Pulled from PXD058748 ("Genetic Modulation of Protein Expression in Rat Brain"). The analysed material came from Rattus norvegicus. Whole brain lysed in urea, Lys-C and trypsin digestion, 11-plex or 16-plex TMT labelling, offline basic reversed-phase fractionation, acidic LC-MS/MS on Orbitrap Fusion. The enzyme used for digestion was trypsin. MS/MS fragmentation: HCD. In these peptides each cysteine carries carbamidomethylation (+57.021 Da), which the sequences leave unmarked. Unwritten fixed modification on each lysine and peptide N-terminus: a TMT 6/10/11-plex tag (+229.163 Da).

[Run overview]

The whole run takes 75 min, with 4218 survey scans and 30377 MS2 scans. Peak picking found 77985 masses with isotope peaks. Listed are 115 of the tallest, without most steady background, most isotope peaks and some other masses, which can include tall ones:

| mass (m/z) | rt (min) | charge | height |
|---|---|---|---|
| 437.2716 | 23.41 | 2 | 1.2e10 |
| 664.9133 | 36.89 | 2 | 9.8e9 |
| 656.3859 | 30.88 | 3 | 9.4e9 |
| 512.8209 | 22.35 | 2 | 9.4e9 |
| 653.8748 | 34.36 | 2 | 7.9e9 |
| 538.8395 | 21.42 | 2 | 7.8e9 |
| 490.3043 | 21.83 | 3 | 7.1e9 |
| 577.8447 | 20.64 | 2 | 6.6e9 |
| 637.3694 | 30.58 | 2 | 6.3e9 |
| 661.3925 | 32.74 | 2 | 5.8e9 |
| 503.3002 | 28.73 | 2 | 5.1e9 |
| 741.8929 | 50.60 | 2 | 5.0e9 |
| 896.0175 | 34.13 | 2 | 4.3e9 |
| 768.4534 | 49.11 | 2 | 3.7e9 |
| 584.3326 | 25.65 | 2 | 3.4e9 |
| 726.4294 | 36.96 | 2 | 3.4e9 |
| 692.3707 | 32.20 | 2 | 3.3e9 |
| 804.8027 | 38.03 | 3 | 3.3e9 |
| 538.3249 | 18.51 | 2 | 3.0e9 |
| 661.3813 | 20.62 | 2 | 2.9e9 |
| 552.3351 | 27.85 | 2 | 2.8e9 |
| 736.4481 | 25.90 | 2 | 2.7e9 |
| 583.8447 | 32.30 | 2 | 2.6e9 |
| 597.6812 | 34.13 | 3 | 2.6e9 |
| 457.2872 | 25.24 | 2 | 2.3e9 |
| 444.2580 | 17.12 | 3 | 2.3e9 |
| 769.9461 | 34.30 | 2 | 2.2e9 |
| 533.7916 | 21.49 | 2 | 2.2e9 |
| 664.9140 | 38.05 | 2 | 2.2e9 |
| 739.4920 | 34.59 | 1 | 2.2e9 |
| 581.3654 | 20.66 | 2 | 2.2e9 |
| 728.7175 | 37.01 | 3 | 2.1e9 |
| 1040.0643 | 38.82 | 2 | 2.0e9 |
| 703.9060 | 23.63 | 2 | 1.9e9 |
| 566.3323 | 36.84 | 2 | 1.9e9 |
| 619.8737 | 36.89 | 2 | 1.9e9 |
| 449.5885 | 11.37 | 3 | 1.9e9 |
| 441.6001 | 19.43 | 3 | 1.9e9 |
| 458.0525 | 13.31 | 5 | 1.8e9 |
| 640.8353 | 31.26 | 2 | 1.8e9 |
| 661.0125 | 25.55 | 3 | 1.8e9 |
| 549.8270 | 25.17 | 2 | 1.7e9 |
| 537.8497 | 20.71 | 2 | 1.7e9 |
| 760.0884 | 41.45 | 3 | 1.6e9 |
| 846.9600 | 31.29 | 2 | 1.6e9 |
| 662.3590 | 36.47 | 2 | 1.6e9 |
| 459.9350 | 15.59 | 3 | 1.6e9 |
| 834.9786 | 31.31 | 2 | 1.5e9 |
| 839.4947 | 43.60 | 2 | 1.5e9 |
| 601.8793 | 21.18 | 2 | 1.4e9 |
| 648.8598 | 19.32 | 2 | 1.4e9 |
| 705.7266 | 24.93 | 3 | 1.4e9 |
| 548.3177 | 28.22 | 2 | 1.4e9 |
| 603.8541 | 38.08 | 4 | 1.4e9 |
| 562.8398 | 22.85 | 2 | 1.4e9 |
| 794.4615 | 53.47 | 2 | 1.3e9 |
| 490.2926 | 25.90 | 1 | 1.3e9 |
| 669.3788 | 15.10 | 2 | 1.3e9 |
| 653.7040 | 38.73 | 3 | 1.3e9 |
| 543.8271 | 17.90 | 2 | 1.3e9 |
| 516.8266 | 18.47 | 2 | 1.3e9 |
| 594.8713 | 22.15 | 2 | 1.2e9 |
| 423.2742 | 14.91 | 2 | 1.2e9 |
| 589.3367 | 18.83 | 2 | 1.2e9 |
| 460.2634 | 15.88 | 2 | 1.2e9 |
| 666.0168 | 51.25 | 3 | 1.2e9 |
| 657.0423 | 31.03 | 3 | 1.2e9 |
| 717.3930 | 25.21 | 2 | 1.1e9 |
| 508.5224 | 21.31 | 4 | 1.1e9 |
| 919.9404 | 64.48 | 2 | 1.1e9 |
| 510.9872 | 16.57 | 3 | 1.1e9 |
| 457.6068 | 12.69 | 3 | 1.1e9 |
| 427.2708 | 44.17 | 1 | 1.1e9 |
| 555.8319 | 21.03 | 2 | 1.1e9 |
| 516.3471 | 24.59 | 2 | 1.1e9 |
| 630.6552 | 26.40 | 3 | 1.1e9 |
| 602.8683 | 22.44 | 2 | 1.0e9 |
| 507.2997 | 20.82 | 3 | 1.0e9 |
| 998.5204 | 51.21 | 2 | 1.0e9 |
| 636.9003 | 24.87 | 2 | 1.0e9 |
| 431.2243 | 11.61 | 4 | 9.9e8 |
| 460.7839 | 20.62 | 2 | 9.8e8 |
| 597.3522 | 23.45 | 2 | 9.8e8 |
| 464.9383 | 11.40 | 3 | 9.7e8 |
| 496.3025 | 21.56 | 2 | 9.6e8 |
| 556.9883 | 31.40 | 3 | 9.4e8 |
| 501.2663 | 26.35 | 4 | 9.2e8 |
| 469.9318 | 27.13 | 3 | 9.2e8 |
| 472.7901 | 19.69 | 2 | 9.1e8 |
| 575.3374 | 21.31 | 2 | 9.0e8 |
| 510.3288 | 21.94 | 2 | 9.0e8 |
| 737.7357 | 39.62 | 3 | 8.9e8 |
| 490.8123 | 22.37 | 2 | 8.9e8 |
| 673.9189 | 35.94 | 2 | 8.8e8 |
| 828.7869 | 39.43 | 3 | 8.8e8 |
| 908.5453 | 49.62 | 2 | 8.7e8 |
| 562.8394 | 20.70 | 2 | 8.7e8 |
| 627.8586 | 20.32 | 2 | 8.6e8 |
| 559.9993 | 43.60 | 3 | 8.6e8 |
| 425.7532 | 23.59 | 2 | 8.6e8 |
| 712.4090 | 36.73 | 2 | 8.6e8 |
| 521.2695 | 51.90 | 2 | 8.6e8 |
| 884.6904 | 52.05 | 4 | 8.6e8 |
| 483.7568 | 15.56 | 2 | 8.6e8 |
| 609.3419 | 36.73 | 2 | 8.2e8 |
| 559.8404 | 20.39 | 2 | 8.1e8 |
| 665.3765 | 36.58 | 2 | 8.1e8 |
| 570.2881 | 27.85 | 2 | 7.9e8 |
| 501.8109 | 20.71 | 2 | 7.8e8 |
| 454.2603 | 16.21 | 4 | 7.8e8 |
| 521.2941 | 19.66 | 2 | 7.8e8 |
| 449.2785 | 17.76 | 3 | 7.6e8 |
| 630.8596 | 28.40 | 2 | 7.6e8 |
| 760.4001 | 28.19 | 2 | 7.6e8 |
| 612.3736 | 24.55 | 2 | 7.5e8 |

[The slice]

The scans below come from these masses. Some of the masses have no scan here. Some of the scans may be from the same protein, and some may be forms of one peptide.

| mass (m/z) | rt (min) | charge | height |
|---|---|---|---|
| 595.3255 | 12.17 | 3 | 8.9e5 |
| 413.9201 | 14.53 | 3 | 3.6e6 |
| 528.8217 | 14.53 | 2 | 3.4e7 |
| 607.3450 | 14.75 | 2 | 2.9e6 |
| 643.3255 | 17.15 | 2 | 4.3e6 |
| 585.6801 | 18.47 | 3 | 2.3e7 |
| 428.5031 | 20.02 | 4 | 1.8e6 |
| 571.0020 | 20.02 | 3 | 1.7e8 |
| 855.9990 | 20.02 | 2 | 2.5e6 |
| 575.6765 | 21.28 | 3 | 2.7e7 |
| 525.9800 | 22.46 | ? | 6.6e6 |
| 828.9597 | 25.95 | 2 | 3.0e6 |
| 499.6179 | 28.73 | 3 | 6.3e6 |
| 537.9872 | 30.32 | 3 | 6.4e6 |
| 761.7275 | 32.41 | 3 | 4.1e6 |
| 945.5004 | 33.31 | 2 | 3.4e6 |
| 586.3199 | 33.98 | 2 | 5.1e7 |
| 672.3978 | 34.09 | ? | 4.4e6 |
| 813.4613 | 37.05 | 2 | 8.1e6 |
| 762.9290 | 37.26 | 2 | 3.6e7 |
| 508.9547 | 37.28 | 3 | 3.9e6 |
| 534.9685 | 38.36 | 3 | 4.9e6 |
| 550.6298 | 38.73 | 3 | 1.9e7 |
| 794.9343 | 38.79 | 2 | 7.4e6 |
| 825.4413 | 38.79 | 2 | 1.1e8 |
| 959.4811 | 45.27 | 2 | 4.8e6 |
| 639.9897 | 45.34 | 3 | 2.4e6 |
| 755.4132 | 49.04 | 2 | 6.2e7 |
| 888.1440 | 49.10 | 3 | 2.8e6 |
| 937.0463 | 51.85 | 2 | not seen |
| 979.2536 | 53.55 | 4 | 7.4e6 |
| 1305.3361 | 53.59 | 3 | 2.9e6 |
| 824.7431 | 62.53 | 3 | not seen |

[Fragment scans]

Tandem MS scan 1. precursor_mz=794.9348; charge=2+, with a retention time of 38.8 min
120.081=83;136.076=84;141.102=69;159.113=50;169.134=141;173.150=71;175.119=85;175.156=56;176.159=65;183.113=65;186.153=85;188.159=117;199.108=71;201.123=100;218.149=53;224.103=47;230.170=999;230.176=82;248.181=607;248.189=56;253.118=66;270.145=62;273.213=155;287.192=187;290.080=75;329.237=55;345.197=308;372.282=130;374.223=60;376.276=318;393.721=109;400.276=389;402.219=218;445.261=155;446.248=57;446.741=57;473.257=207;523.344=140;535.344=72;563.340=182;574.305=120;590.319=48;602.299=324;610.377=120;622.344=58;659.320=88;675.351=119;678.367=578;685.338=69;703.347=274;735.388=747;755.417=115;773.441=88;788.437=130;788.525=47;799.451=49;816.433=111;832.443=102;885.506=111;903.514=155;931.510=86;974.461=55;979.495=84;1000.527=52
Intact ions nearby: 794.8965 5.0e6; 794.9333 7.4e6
Peptide call: DGAETLYSFK
Reliability: 99%
Protein: T-kininogen 2 (P08932) (or a close relative)
Ion assignments:
mz,ion
120.081,imm(F)
136.076,imm(Y)
230.170,cleaved tag
345.197,b1
374.223,a2
376.276,y1
402.219,b2
445.261,a3
473.257,b3
523.344,y2
574.305,a4
602.299,b4
610.377,y3
675.351,a5
685.338,b5-H2O
703.347,b5
773.441,y4
788.437,a6
816.433,b6
979.495,b7

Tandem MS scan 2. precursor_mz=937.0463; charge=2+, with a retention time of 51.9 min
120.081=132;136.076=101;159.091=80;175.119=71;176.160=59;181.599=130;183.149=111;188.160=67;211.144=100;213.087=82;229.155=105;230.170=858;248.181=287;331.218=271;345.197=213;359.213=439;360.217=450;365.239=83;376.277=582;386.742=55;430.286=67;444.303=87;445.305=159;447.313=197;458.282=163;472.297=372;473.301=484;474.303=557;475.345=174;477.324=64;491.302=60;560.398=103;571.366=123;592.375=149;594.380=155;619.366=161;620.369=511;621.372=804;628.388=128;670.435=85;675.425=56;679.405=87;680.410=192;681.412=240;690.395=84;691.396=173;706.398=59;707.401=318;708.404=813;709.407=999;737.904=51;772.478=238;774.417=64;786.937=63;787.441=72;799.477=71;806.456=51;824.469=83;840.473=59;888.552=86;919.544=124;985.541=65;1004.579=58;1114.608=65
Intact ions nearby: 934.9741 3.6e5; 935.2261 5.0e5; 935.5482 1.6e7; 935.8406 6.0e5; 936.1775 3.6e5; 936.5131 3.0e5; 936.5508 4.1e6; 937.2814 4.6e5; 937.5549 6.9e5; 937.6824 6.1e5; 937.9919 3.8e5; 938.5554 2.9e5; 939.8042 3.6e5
Peptide call: DILVEADGAWVVK
Reliability: 99%
Protein: non-specific serine/threonine protein kinase (Stk38l, A0ABK0LVI7)
Ion assignments:
mz,ion
159.091,imm(W)
230.170,cleaved tag
345.197,b1
376.277,y1
430.286,a2
458.282,b2
475.345,y2
571.366,b3
670.435,b4
708.404,y11²⁺
799.477,b5
888.552,y6
985.541,b7

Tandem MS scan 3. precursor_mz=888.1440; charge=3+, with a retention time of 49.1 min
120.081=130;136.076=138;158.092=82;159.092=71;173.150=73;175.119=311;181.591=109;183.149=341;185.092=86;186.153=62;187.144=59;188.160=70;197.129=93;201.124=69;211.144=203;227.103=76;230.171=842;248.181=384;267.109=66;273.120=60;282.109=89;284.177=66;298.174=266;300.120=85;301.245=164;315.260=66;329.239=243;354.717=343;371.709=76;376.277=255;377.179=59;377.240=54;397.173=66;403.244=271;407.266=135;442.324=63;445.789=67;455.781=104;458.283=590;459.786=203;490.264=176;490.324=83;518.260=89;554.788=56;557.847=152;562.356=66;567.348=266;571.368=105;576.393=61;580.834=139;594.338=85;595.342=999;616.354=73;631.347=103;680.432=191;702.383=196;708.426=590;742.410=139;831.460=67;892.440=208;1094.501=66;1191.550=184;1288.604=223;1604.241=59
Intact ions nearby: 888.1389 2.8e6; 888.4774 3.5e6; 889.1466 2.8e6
Peptide call: VEHLPLLTIEPPSDSSVELSDR
Reliability: 99%
Protein: IQ motif and SEC7 domain-containing protein 1 (Iqsec1, A0A0G2JUG7)
Ion assignments:
mz,ion
158.092,y1-NH3
175.119,y1
183.149,internal LP-CO
185.092,internal PS
201.124,internal LS
211.144,internal LP
227.103,internal EP
230.171,cleaved tag
267.109,internal EH
273.120,y2-NH3
282.109,internal PSD-H2O
298.174,b3²⁺
300.120,internal PSD
301.245,a1
329.239,b1
354.717,b4²⁺
377.179,y3
397.173,internal PPSD
403.244,b5²⁺
458.283,b2
459.786,b6²⁺
490.264,y4
557.847,b8-H2O²⁺
567.348,a3
595.342,b3
680.432,a4
708.426,b4
892.440,y8
1094.501,y10
1191.550,y11
1288.604,y12

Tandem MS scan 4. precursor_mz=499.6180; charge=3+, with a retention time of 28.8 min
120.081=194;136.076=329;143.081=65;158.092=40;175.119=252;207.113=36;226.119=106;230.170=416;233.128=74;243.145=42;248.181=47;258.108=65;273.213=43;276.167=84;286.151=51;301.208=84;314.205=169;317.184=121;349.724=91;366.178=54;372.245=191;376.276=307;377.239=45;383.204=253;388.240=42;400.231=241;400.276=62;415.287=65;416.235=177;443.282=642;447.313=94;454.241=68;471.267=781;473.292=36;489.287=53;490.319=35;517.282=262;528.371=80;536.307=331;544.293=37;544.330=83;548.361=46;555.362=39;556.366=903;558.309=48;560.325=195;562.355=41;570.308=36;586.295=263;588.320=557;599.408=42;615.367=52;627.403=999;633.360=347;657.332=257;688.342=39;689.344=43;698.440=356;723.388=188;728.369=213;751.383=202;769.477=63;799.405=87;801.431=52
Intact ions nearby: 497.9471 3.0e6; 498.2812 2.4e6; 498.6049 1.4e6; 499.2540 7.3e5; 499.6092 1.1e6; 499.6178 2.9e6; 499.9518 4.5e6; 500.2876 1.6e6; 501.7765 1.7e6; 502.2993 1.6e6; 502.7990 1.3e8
Peptide call: AAALAAAAADAPQR
Reliability: 99%
Protein: Nedd4 family interacting protein 2 (Ndfip2, A0A8I6G338)
Ion assignments:
mz,ion
143.081,internal AA
158.092,y1-NH3
175.119,y1
226.119,internal PQ
230.170,cleaved tag
258.108,internal AAD
273.213,a1
286.151,y2-NH3
301.208,b1
372.245,b2
383.204,y3-NH3
400.231,y3
415.287,a3
443.282,b3
454.241,y4-NH3
471.267,y4
528.371,a4
556.366,b4
586.295,y5
599.408,a5
627.403,b5
657.332,y6
698.440,b6
728.369,y7
769.477,b7
799.405,y8

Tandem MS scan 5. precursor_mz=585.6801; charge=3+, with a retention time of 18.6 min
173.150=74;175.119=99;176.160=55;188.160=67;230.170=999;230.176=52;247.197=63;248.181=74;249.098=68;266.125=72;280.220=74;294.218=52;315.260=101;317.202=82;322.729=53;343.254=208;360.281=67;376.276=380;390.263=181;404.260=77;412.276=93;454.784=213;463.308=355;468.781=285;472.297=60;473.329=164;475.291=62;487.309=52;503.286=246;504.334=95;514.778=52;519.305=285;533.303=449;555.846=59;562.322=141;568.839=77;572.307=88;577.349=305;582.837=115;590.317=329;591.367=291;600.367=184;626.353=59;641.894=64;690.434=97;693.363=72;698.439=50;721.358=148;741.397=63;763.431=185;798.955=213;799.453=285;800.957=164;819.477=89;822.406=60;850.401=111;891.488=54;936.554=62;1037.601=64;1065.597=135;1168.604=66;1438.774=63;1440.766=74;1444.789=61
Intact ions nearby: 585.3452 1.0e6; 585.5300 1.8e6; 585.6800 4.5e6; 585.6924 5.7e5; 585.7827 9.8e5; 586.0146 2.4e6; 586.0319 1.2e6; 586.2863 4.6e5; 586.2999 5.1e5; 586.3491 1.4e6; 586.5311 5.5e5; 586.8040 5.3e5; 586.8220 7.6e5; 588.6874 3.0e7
Peptide call: KGYEEVSQK
Reliability: 99%
Protein: ubiquitinyl hydrolase 1 (Otulin, B0BMY6)
Ion assignments:
mz,ion
230.170,cleaved tag
294.218,b1²⁺
322.729,b2²⁺
376.276,y1
404.260,b3²⁺
468.781,b4²⁺
487.309,y2-NH3
504.334,y2
533.303,b5²⁺
582.837,b6²⁺
591.367,y3
626.353,b7²⁺
690.434,y4
819.477,y5
936.554,b4
1037.601,a5
1065.597,b5
1168.604,y8

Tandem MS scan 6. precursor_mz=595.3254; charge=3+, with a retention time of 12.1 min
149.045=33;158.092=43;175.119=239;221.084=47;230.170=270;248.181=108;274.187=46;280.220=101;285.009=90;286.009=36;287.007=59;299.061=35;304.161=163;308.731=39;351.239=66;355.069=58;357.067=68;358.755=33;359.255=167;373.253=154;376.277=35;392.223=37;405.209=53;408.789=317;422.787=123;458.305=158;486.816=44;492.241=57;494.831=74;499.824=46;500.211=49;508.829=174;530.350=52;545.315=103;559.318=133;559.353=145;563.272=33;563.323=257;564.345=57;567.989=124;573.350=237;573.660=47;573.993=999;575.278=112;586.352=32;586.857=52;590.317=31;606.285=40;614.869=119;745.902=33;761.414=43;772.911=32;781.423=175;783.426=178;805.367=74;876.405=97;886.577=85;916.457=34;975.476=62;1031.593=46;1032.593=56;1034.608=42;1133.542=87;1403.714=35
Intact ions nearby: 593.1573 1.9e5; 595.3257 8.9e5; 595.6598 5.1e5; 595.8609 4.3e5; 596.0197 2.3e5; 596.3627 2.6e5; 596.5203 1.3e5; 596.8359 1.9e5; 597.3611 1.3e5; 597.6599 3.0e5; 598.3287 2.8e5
Peptide call: KGTVATEM(+15.99)STER
Reliability: 99%
Protein: Apolipoprotein B-100 (Apob, Q7TMA5)
Ion assignments:
mz,ion
158.092,y1-NH3
175.119,y1
230.170,cleaved tag
304.161,y2
373.253,b3²⁺
405.209,y3
422.787,b4²⁺
458.305,b5²⁺
492.241,y4
499.824,b6-H2O²⁺
508.829,b6²⁺
564.345,b7-H2O²⁺
573.350,b7²⁺
573.993,prec-CH4SO³⁺
575.278,y5-CH4SO
805.367,y7-CH4SO
876.405,y8-CH4SO
975.476,y9-CH4SO
1133.542,y11-CH4SO

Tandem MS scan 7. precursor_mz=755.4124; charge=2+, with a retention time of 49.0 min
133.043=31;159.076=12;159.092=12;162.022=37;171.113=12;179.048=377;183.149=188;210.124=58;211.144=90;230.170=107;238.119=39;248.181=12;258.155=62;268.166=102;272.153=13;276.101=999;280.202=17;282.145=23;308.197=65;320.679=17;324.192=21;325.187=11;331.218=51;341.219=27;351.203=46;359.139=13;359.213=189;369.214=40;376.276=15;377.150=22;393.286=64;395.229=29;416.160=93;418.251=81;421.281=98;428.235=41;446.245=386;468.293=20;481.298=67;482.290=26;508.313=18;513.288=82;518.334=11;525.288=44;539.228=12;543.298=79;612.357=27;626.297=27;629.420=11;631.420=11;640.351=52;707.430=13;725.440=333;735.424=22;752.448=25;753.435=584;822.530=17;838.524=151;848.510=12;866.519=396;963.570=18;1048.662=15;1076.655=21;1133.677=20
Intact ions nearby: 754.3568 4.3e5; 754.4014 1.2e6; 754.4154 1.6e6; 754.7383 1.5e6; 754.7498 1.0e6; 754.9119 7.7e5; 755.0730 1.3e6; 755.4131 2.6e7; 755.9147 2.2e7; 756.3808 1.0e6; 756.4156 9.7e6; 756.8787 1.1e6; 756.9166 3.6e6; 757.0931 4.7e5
Peptide call: ESPPLLPLGTPC
Reliability: 99%
Protein: G-protein coupled receptor 37-like 1 (Gpr37l1, Q9QYC5)
Ion assignments:
mz,ion
133.043,imm(C(cam))
159.076,internal GT
171.113,internal LG
179.048,y1
183.149,internal PL-CO
211.144,internal PL
230.170,cleaved tag
268.166,internal PLG
276.101,y2
282.145,internal SPP
308.197,internal PPL
331.218,a1
359.139,y3-H2O
359.213,b1
369.214,internal PLGT
377.150,y3
395.229,internal SPPL
416.160,y4-H2O
418.251,a2
421.281,internal PPLL
428.235,b2-H2O
446.245,b2
518.334,internal PPLLP
525.288,b3-H2O
543.298,b3
612.357,a4
626.297,y6-H2O
631.420,internal PPLLPL
640.351,b4
725.440,a5
735.424,b5-H2O
753.435,b5
838.524,a6
848.510,b6-H2O
866.519,b6
963.570,b7
1048.662,a8
1076.655,b8
1133.677,b9

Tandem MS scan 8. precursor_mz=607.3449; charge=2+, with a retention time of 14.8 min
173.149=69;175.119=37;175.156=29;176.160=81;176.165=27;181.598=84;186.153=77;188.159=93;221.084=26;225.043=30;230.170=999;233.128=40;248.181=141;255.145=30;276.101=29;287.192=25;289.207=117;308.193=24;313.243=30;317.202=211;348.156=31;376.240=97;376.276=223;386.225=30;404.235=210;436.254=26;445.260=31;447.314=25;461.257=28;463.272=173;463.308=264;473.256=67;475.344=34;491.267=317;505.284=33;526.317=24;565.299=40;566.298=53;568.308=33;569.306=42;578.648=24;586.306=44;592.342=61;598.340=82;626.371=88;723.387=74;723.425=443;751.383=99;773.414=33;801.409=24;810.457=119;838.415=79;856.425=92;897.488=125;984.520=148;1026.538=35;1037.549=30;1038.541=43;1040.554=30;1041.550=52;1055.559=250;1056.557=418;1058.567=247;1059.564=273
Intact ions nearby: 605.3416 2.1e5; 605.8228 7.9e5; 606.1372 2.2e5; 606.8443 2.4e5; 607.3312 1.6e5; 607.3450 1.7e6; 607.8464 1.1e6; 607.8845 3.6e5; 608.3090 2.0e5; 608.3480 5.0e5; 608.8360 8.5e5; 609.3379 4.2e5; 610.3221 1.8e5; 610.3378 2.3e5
Peptide call: SSSPYSK
Reliability: 90%
Protein: Mitochondrial fission regulator (Q7TP73)
Ion assignments:
mz,ion
230.170,cleaved tag
289.207,a1
317.202,b1
348.156,internal SPY
376.240,a2
376.276,y1
386.225,b2-H2O
404.235,b2
463.272,a3
463.308,y2
473.256,b3-H2O
491.267,b3
598.340,prec-H2O²⁺
626.371,y3
723.387,a5
723.425,y4
751.383,b5
810.457,y5
838.415,b6
897.488,y6

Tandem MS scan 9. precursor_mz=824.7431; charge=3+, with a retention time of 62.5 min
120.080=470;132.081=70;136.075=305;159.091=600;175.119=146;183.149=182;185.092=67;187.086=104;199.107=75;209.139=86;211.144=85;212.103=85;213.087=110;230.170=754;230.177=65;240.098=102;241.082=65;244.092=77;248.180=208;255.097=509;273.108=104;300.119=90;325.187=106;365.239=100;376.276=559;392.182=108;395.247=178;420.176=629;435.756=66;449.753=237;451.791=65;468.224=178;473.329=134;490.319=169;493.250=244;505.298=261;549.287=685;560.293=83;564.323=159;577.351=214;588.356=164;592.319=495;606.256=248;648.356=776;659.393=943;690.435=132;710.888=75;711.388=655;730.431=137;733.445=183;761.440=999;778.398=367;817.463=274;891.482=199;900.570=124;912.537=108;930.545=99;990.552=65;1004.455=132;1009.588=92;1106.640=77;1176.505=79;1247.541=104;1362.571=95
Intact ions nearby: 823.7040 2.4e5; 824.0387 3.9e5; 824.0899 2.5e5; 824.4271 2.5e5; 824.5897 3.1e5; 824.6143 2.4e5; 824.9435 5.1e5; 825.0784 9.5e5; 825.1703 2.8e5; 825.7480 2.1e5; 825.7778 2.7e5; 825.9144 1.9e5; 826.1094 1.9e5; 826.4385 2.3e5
Peptide call: FGDVLHVIDAGDEEWWQAR
Reliability: 99%
Protein: Disks large homolog 4 (Dlg4, P31016)
Ion assignments:
mz,ion
120.080,imm(F)
159.091,imm(W)
175.119,y1
230.170,cleaved tag
244.092,internal DAG
449.753,b6²⁺
549.287,b3
560.293,y4
648.356,b4
733.445,a5
761.440,b5
1004.455,y7
1176.505,y9
1247.541,y10
1362.571,y11

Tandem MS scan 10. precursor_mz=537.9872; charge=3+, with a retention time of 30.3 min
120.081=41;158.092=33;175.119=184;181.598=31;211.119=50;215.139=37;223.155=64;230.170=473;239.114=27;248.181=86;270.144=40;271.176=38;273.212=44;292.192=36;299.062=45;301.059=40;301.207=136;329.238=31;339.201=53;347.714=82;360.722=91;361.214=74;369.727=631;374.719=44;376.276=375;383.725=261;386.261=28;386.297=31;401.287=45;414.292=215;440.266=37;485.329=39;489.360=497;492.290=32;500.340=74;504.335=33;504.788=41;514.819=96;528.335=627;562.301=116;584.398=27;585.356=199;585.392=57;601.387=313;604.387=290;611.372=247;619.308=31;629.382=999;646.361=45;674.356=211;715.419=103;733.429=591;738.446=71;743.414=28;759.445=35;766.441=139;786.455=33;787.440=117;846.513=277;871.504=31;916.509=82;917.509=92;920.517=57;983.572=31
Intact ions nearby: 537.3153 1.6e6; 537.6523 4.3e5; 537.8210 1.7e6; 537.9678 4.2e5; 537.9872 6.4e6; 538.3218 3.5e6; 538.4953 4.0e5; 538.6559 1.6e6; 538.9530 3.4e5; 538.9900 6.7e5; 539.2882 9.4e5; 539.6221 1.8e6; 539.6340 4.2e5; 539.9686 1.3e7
Peptide call: ALNTHIEDLK
Reliability: 99%
Protein: Regulator of microtubule dynamics protein 2 (Rmdn2, Q498D5)
Ion assignments:
mz,ion
211.119,internal TH-CO
230.170,cleaved tag
239.114,internal TH
273.212,a1
301.207,b1
374.719,b5-H2O²⁺
376.276,y1
383.725,b5²⁺
386.297,a2
414.292,b2
440.266,b6²⁺
489.360,y2
492.290,y6²⁺
500.340,a3
504.788,b7²⁺
528.335,b3
562.301,b8²⁺
601.387,a4
604.387,y3
611.372,b4-H2O
629.382,b4
715.419,y4-H2O
733.429,y4
738.446,a5
766.441,b5
846.513,y5
983.572,y6

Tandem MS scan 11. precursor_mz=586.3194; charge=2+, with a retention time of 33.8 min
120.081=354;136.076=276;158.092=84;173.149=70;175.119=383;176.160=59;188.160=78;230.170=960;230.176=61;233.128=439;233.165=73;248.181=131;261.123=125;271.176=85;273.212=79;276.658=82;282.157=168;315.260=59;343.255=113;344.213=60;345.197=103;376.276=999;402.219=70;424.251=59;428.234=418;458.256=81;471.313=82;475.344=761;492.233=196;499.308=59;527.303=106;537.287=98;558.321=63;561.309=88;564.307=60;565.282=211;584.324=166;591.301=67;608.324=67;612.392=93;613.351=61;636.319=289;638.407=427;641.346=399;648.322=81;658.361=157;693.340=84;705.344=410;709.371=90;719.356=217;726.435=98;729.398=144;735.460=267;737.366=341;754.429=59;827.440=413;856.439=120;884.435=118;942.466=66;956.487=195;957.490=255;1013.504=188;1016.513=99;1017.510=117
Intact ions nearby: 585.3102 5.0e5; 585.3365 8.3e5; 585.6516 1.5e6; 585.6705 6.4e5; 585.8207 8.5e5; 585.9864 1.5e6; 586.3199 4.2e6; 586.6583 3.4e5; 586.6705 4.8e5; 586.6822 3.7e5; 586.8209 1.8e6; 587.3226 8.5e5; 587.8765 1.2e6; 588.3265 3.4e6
Peptide call: DGYATFLR
Reliability: 99%
Protein: Intraflagellar transport 25 (Ift25, B1WC57)
Ion assignments:
mz,ion
120.081,imm(F)
136.076,imm(Y)
158.092,y1-NH3
175.119,y1
230.170,cleaved tag
271.176,y2-NH3
345.197,b1
402.219,b2
537.287,a3
565.282,b3
608.324,a4
636.319,b4
709.371,a5
719.356,b5-H2O
737.366,b5
827.440,y7
856.439,a6
884.435,b6

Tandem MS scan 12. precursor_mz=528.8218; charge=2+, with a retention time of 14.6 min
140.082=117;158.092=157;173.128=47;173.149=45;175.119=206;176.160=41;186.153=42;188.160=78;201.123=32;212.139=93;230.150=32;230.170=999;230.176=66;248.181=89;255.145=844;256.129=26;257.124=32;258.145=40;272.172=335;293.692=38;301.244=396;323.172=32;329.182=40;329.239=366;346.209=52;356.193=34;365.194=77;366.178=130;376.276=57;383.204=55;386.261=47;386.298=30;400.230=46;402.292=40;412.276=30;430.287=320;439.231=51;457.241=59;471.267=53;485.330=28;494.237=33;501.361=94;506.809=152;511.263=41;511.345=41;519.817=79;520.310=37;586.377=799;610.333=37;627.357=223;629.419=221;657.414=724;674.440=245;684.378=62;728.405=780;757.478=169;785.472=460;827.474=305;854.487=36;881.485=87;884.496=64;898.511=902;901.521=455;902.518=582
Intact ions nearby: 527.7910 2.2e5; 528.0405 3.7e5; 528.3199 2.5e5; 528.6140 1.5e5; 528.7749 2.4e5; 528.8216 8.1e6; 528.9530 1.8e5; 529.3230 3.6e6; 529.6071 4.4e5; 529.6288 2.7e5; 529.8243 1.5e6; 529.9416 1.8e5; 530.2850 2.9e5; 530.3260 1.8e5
Peptide call: VTVGAQPR
Reliability: 99%
Protein: ubiquitinyl hydrolase 1 (Otulin, B0BMY6)
Ion assignments:
mz,ion
158.092,y1-NH3
173.128,internal TV-CO
175.119,y1
201.123,internal TV
230.170,cleaved tag
255.145,y2-NH3
257.124,internal GAQ
258.145,internal TVG
272.172,y2
301.244,a1
329.182,internal TVGA
329.239,b1
356.193,y7-NH3²⁺
383.204,y3-NH3
400.230,y3
402.292,a2
412.276,b2-H2O
430.287,b2
471.267,y4
501.361,a3
511.263,y5-NH3
511.345,b3-H2O
519.817,prec-H2O²⁺
520.310,prec-NH3²⁺
586.377,b4
610.333,y6-NH3
627.357,y6
629.419,a5
657.414,b5
728.405,y7
757.478,a6
785.472,b6

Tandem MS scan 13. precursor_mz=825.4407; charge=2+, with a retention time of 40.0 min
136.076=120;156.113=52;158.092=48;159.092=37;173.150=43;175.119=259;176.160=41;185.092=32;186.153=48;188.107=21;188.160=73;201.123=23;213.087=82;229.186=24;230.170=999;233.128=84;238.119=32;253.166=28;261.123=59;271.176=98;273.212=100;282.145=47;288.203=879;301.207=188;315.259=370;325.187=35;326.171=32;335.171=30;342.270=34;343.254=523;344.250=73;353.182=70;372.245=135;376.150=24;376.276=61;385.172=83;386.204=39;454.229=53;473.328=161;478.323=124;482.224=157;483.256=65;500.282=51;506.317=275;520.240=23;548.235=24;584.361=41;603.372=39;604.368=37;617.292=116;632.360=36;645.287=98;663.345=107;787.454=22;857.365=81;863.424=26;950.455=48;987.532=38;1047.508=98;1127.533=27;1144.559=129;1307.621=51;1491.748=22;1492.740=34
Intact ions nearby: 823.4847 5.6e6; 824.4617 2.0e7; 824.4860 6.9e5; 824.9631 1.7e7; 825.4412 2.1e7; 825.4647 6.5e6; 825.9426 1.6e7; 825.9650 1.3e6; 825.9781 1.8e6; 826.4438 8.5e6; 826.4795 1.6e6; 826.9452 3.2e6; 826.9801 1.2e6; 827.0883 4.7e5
Peptide call: LYPPSAEYPDLR
Reliability: 99%
Protein: Creatine kinase U-type, mitochondrial (Ckmt1, P25809)
Ion assignments:
mz,ion
136.076,imm(Y)
158.092,y1-NH3
175.119,y1
185.092,internal PS
213.087,internal PD
230.170,cleaved tag
233.128,internal YP-CO
261.123,internal YP
271.176,y2-NH3
282.145,internal PPS
288.203,y2
315.259,a1
326.171,internal PDL
343.254,b1
353.182,internal PPSA
376.150,internal YPD
385.172,internal PSAE
386.204,y3-NH3
478.323,a2
482.224,internal PPSAE
483.256,y4-NH3
500.282,y4
506.317,b2
548.235,internal PSAEY
603.372,b3
645.287,internal PPSAEY
663.345,y5
787.454,b5
863.424,y7
950.455,y8
987.532,b7
1047.508,y9
1127.533,y10-NH3
1144.559,y10
1307.621,y11

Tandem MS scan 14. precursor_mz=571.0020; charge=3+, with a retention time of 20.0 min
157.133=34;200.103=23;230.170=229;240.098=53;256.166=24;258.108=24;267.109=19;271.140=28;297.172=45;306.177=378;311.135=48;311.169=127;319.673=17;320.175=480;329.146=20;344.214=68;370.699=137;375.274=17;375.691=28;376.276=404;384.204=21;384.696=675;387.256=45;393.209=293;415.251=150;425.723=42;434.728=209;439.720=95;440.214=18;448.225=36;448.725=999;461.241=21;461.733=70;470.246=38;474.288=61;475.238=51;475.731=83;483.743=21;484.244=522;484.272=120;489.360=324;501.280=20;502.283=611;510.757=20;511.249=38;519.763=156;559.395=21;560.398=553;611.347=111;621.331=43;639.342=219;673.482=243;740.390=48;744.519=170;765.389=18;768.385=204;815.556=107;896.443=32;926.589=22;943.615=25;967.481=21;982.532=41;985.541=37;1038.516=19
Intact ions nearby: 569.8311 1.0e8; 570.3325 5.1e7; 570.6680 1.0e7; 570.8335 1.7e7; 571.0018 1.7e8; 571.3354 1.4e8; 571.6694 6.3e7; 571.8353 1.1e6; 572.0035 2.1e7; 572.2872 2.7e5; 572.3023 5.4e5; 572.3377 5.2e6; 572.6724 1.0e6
Peptide call: NASHEQAAIALK
Reliability: 99%
Protein: Disks large homolog 4 (Dlg4, P31016)
Ion assignments:
mz,ion
200.103,internal QA
230.170,cleaved tag
240.098,internal EQ-H2O
256.166,internal AAI
258.108,internal EQ
267.109,internal HE
271.140,internal QAA
311.135,internal EQA-H2O
311.169,b4-H2O²⁺
320.175,b4²⁺
329.146,internal EQA
344.214,b1
375.691,b5-H2O²⁺
376.276,y1
384.696,b5²⁺
387.256,a2
415.251,b2
439.720,b6-H2O²⁺
440.214,b6-NH3²⁺
448.725,b6²⁺
474.288,a3
475.238,b7-H2O²⁺
475.731,b7-NH3²⁺
484.244,b7²⁺
484.272,b3-H2O
489.360,y2
502.283,b3
510.757,b8-H2O²⁺
511.249,b8-NH3²⁺
519.763,b8²⁺
560.398,y3
611.347,a4
621.331,b4-H2O
639.342,b4
673.482,y4
740.390,a5
744.519,y5
768.385,b5
815.556,y6
896.443,b6
926.589,y7-NH3
943.615,y7
967.481,b7
1038.516,b8

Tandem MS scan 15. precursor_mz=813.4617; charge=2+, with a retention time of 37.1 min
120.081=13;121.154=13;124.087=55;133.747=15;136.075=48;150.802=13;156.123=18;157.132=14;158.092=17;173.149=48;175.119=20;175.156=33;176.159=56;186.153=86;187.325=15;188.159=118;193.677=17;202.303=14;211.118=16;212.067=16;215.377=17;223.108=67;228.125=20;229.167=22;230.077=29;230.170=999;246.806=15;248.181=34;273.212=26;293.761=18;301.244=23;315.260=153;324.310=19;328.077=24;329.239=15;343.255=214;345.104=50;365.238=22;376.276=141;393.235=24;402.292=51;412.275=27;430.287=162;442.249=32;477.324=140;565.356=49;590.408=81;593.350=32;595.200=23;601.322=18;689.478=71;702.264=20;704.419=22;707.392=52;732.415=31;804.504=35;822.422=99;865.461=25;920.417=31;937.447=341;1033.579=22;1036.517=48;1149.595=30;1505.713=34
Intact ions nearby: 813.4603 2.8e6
Peptide call: LSYNDDVLTK
Reliability: 99%
Protein: E3 ubiquitin-protein ligase ZNRF1 (Znrf1, A0A8I5ZUZ1)
Ion assignments:
mz,ion
136.075,imm(Y)
230.077,internal ND
230.170,cleaved tag
315.260,a1
343.255,b1
345.104,internal NDD
376.276,y1
402.292,a2
412.275,b2-H2O
430.287,b2
477.324,y2
565.356,a3
590.408,y3
593.350,b3
689.478,y4
707.392,b4
804.504,y5
822.422,b5
920.417,b6-NH3
937.447,b6
1033.579,y7
1036.517,b7
1149.595,b8

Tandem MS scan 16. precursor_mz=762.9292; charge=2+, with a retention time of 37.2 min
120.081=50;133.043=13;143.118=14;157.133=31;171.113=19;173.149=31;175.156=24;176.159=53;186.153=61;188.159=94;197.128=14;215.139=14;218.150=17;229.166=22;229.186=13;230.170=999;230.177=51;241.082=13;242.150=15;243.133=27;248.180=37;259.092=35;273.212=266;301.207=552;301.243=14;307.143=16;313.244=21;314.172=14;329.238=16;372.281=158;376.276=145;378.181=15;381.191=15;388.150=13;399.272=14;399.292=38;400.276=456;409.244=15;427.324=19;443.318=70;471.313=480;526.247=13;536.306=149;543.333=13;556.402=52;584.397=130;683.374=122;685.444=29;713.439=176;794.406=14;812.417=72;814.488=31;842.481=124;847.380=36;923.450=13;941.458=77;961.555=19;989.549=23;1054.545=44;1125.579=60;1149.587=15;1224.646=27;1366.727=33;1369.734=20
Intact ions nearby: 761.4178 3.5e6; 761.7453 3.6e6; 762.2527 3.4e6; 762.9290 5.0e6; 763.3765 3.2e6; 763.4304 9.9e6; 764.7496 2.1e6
Peptide call: AVAIEEFCK
Reliability: 99%
Protein: Palmitoyl-protein thioesterase ABHD10, mitochondrial (Abhd10, Q5I0K5)
Ion assignments:
mz,ion
120.081,imm(F)
133.043,imm(C(cam))
143.118,internal VA-CO
171.113,internal VA
215.139,internal IE-CO
230.170,cleaved tag
241.082,internal EE-H2O
243.133,internal IE
259.092,internal EE
273.212,a1
301.207,b1
314.172,internal AIE
372.281,a2
376.276,y1
400.276,b2
443.318,a3
471.313,b3
536.306,y2
556.402,a4
584.397,b4
683.374,y3
685.444,a5
713.439,b5
794.406,y4-H2O
812.417,y4
814.488,a6
842.481,b6
923.450,y5-H2O
941.458,y5
961.555,a7
989.549,b7
1054.545,y6
1125.579,y7
1149.587,b8
1224.646,y8

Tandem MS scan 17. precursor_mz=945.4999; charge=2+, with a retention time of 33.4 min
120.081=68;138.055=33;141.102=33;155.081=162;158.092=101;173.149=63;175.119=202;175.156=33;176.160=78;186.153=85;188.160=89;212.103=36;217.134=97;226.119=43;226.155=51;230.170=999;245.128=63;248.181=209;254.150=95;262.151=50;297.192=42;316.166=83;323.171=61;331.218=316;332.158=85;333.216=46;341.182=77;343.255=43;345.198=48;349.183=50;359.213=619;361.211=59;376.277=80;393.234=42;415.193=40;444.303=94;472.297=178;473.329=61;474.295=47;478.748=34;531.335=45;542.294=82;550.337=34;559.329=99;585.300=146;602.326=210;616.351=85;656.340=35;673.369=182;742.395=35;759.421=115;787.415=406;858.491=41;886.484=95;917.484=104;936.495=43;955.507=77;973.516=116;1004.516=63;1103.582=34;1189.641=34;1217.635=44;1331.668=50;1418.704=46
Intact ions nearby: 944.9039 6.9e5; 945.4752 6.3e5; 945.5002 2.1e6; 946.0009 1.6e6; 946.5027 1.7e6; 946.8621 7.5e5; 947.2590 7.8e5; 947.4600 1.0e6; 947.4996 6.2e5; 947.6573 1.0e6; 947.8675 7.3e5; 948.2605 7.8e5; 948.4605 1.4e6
Peptide call: EISGGNVSPFAPGVSSR
Reliability: 99%
Protein: HEAT repeat containing 5B (Heatr5b, A0ABK0LGW6)
Ion assignments:
mz,ion
120.081,imm(F)
155.081,internal PG
158.092,y1-NH3
175.119,y1
226.119,internal APG
230.170,cleaved tag
245.128,y2-NH3
254.150,internal PGV
262.151,y2
316.166,internal PFA
331.218,a1
332.158,y3-NH3
341.182,internal PGVS
349.183,y3
359.213,b1
444.303,a2
472.297,b2
531.335,a3
559.329,b3
585.300,y6-NH3
602.326,y6
616.351,b4
656.340,y7-NH3
673.369,b5
759.421,a6
787.415,b6
858.491,a7
886.484,b7
917.484,y9
936.495,prec-H2O²⁺
955.507,b8-H2O
973.516,b8
1004.516,y10
1103.582,y11
1189.641,a10
1217.635,b10
1331.668,y14
1418.704,y15

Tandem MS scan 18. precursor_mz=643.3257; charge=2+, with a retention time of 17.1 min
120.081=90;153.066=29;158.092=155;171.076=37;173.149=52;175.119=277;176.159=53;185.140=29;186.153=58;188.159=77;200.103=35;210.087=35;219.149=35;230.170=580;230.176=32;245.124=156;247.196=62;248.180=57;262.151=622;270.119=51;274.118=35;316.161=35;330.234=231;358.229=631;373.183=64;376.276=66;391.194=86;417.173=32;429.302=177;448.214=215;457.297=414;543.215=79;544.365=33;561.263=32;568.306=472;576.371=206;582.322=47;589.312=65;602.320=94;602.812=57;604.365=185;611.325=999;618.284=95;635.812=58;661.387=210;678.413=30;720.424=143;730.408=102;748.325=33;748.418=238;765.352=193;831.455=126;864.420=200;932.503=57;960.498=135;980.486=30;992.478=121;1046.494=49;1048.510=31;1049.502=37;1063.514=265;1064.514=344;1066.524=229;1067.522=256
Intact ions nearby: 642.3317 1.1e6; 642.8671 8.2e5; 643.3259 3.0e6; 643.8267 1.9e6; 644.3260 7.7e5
Peptide call: QVFGSM(+15.99)ESR
Reliability: 99%
Protein: PNMA family member 2 (Pnma2, D4A068)
Ion assignments:
mz,ion
120.081,imm(F)
158.092,y1-NH3
175.119,y1
230.170,cleaved tag
245.124,y2-NH3
262.151,y2
330.234,a1
358.229,b1
373.183,y3-H2O
391.194,y3
429.302,a2
457.297,b2
561.263,y5-CH4SO
576.371,a3
604.365,b3
611.325,prec-CH4SO²⁺
618.284,y6-CH4SO
661.387,b4
720.424,a5
730.408,b5-H2O
748.418,b5
765.352,y7-CH4SO
831.455,b6-CH4SO
864.420,y8-CH4SO
960.498,b7-CH4SO

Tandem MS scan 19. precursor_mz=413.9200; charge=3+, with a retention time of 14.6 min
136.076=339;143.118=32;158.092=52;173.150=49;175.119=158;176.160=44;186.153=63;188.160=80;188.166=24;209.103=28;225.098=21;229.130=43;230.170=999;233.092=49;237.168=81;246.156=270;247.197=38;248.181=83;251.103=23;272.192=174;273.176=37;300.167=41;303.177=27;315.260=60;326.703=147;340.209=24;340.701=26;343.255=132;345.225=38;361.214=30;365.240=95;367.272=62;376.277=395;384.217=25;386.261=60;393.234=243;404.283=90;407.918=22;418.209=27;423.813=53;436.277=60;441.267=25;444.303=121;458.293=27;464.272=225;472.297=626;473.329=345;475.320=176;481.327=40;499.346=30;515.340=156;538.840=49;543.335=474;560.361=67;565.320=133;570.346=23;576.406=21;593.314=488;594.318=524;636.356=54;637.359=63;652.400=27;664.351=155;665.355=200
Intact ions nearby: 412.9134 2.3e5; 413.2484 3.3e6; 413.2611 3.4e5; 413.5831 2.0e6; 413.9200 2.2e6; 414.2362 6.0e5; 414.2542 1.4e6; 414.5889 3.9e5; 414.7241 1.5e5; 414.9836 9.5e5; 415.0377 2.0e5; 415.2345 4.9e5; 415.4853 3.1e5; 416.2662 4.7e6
Peptide call: LEAHSPK
Reliability: 98%
Protein: Pleckstrin homology domain containing A5 (Plekha5, E9PTG5)
Ion assignments:
mz,ion
230.170,cleaved tag
237.168,y2²⁺
315.260,a1
340.209,y4-H2O²⁺
340.701,b4²⁺
343.255,b1
376.277,y1
384.217,b5²⁺
407.918,prec-H2O³⁺
444.303,a2
472.297,b2
473.329,y2
515.340,a3
543.335,b3
560.361,y3

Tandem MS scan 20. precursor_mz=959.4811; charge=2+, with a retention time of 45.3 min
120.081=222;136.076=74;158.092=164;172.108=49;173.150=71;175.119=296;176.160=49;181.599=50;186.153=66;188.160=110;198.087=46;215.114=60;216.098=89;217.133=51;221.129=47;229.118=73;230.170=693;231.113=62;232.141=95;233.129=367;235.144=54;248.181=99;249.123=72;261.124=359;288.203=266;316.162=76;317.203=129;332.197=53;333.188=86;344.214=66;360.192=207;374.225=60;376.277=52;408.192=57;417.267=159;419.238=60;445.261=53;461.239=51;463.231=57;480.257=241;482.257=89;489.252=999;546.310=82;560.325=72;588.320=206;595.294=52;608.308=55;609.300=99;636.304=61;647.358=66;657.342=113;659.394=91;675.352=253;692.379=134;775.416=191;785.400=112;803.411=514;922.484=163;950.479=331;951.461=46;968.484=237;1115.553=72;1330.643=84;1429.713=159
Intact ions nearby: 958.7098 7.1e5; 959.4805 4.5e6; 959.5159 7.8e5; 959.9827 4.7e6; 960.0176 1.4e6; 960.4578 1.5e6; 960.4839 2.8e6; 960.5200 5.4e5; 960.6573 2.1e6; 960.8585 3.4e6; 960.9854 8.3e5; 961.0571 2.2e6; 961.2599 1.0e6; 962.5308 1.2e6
Peptide call: SGDVSQFPYVEFTGR
Reliability: 99%
Protein: Transmembrane protein 106B (Tmem106b, Q6AYA5)
Ion assignments:
mz,ion
120.081,imm(F)
136.076,imm(Y)
158.092,y1-NH3
175.119,y1
198.087,internal SQ-H2O
215.114,y2-NH3
216.098,internal SQ
221.129,internal FT-CO
229.118,internal VE
230.170,cleaved tag
231.113,internal FT-H2O
232.141,y2
233.129,internal PY-CO
249.123,internal FT
261.124,internal PY
316.162,y3-NH3
317.203,b1
333.188,y3
360.192,internal PYV
374.225,b2
408.192,internal FPY
463.231,y4-NH3
480.257,y4
489.252,b3
560.325,a4
588.320,b4
609.300,y5
636.304,internal PYVEF
647.358,a5
657.342,b5-H2O
675.352,b5
775.416,a6
785.400,b6-H2O
803.411,b6
922.484,a7
950.479,b7
951.461,y8-NH3
968.484,y8
1115.553,y9
1330.643,y11
1429.713,y12

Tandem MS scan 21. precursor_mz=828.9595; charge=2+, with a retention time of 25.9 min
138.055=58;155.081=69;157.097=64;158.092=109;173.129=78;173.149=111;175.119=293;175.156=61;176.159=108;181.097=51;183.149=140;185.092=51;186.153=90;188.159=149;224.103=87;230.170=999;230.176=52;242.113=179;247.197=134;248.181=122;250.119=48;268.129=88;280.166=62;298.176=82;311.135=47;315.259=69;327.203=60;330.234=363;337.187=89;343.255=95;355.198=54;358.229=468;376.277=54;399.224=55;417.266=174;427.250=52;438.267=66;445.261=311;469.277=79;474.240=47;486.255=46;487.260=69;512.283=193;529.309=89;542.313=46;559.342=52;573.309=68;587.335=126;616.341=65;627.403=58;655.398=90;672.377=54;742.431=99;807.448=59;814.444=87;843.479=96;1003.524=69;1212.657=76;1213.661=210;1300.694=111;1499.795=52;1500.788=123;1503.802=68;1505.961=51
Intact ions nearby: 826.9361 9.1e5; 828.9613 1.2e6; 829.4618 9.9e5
Peptide call: QSPISTPTSPGSLR
Reliability: 99%
Protein: Neuronal migration protein doublecortin (Dcx, Q9ESI7)
Ion assignments:
mz,ion
158.092,y1-NH3
175.119,y1
224.103,internal SPG-H2O
230.170,cleaved tag
242.113,internal SPG
280.166,internal SPI-H2O
298.176,internal SPI
330.234,a1
355.198,internal PGSL
358.229,b1
399.224,internal PIST
417.266,a2
427.250,b2-H2O
445.261,b2
512.283,y5-NH3
529.309,y5
542.313,b3
616.341,y6
627.403,a4
655.398,b4
742.431,b5
814.444,y8
843.479,b6
1212.657,y12

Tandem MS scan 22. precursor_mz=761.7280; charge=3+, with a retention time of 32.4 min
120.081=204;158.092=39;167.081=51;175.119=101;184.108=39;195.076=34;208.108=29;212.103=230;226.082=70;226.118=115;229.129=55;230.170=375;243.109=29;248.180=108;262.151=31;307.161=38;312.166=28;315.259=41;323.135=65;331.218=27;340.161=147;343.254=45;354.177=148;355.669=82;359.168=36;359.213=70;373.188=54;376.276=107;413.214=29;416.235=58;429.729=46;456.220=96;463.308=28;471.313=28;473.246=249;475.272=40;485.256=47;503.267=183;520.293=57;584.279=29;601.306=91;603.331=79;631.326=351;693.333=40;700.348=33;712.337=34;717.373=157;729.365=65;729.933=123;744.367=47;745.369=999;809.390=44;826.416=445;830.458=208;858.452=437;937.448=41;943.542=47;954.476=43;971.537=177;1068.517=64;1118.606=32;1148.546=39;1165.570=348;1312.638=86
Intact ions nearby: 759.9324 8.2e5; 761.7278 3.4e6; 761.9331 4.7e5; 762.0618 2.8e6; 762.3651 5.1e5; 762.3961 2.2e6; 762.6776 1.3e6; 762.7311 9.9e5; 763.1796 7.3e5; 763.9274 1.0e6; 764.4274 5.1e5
Peptide call: EGSQNLLFPNQPQQPNSR
Reliability: 99%
Protein: Roundabout guidance receptor 2 (Robo2, A0ABK0KW91)
Ion assignments:
mz,ion
120.081,imm(F)
158.092,y1-NH3
175.119,y1
184.108,internal PN-CO
212.103,internal PN
226.118,internal QP
230.170,cleaved tag
243.109,internal QN
262.151,y2
331.218,a1
340.161,internal PNQ
354.177,internal QPQ
359.168,y3-NH3
359.213,b1
416.235,b2
456.220,y4-NH3
473.246,y4
475.272,a3
485.256,b3-H2O
503.267,b3
584.279,y5-NH3
601.306,y5
603.331,a4
631.326,b4
693.333,internal PNQPQQ
712.337,y6-NH3
717.373,a5
729.365,y6
745.369,b5
809.390,y7-NH3
826.416,y7
830.458,a6
858.452,b6
937.448,y8-NH3
943.542,a7
954.476,y8
971.537,b7
1068.517,y9
1118.606,b8
1148.546,y10-NH3
1165.570,y10
1312.638,y11

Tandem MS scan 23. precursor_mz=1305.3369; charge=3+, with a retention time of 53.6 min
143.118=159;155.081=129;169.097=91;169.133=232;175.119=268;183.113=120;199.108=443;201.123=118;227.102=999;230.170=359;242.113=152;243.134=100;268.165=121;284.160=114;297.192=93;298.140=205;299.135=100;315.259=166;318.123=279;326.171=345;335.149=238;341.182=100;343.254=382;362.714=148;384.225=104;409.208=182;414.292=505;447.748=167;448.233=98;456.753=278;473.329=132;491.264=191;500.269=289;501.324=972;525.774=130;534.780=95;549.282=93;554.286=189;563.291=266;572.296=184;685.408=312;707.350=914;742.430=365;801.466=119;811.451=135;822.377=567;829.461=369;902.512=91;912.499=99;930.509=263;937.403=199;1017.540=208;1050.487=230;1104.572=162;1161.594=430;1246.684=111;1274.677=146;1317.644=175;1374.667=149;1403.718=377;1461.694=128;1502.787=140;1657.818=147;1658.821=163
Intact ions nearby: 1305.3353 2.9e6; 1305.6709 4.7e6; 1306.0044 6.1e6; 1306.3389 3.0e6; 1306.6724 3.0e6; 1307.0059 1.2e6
Peptide call: LASPSGSTSSGLEVVAPEVTSAPVSGPGILDDSATICR
Reliability: 99%
Protein: Transcription intermediary factor 1-beta (Trim28, O08629)
Ion assignments:
mz,ion
155.081,internal GP
169.097,internal AP
175.119,y1
183.113,internal VT-H2O
199.108,internal PE-CO
201.123,internal VT
227.102,internal PE
230.170,cleaved tag
242.113,internal PSG
243.134,internal LE
268.165,internal VAP
284.160,internal PVS
298.140,internal APE
299.135,internal SGPG
315.259,a1
318.123,y2-NH3
326.171,internal PEV
335.149,y2
341.182,internal PVSG
343.254,b1
414.292,b2
448.233,y3
473.329,a3
501.324,b3
549.282,y4
685.408,b5
707.350,y6
742.430,b6
801.466,a7
811.451,b7-H2O
822.377,y7
829.461,b7
902.512,a8
912.499,b8-H2O
930.509,b8
937.403,y8
1017.540,b9
1050.487,y9
1104.572,b10
1161.594,b11
1246.684,a12
1274.677,b12
1317.644,y12
1374.667,y13
1403.718,b13
1461.694,y14
1502.787,b14
1657.818,y16
1658.821,y34²⁺

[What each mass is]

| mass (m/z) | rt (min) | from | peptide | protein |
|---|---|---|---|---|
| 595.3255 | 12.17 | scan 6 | KGTVATEM(+15.99)STER | Apob |
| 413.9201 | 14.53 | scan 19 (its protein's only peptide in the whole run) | LEAHSPK | Plekha5 (rests on one peptide) |
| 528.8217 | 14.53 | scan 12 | VTVGAQPR | Otulin |
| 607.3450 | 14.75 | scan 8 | SSSPYSK | Mitochondrial fission regulator (Q7TP73) |
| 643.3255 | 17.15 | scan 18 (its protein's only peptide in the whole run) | QVFGSM(+15.99)ESR | Pnma2 (rests on one peptide) |
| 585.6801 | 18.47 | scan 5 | KGYEEVSQK | Otulin |
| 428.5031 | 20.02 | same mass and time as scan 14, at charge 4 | NASHEQAAIALK | Dlg4 |
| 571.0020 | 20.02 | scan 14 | NASHEQAAIALK | Dlg4 |
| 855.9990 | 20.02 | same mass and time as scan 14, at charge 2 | NASHEQAAIALK | Dlg4 |
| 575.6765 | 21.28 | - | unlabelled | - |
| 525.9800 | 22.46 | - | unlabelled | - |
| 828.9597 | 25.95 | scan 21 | QSPISTPTSPGSLR | Dcx |
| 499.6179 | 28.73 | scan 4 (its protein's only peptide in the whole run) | AAALAAAAADAPQR | Ndfip2 (rests on one peptide) |
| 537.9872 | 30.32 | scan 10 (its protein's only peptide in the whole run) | ALNTHIEDLK | Rmdn2 (rests on one peptide) |
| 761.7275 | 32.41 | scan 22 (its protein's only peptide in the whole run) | EGSQNLLFPNQPQQPNSR | Robo2 (rests on one peptide) |
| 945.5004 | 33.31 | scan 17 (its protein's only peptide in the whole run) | EISGGNVSPFAPGVSSR | Heatr5b (rests on one peptide) |
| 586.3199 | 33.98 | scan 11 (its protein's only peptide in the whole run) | DGYATFLR | Ift25 (rests on one peptide) |
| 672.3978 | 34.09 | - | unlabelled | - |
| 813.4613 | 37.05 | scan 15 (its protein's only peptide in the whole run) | LSYNDDVLTK | Znrf1 (rests on one peptide) |
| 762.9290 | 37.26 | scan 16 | AVAIEEFCK | Abhd10 |
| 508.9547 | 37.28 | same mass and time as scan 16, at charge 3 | AVAIEEFCK | Abhd10 |
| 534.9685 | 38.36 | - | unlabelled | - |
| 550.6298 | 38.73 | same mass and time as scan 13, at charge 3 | LYPPSAEYPDLR | Ckmt1 |
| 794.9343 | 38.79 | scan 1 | DGAETLYSFK | T-kininogen 2 (P08932) (or a close relative) |
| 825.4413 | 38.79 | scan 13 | LYPPSAEYPDLR | Ckmt1 |
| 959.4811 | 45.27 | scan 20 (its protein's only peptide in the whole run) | SGDVSQFPYVEFTGR | Tmem106b (rests on one peptide) |
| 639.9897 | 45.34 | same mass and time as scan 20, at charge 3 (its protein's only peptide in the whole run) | SGDVSQFPYVEFTGR | Tmem106b (rests on one peptide) |
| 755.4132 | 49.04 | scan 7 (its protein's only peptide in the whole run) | ESPPLLPLGTPC | Gpr37l1 (rests on one peptide) |
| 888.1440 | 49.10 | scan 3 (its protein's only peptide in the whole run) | VEHLPLLTIEPPSDSSVELSDR | Iqsec1 (rests on one peptide) |
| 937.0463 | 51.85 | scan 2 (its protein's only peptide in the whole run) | DILVEADGAWVVK | Stk38l (rests on one peptide) |
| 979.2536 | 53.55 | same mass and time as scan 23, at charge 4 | LASPSGSTSSGLEVVAPEVTSAPVSGPGILDDSATICR | Trim28 |
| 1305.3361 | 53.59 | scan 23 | LASPSGSTSSGLEVVAPEVTSAPVSGPGILDDSATICR | Trim28 |
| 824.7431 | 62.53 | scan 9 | FGDVLHVIDAGDEEWWQAR | Dlg4 |

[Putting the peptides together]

- Scans 5 and 12: 2 peptides of ubiquitinyl hydrolase 1 (Otulin, B0BMY6). These scans cover residues 35-42 and 109-117 of its 353 residues.
- Scans 9 and 14: 2 peptides of Disks large homolog 4 (Dlg4, P31016). These scans cover residues 369-380 and 456-474 of its 724 residues.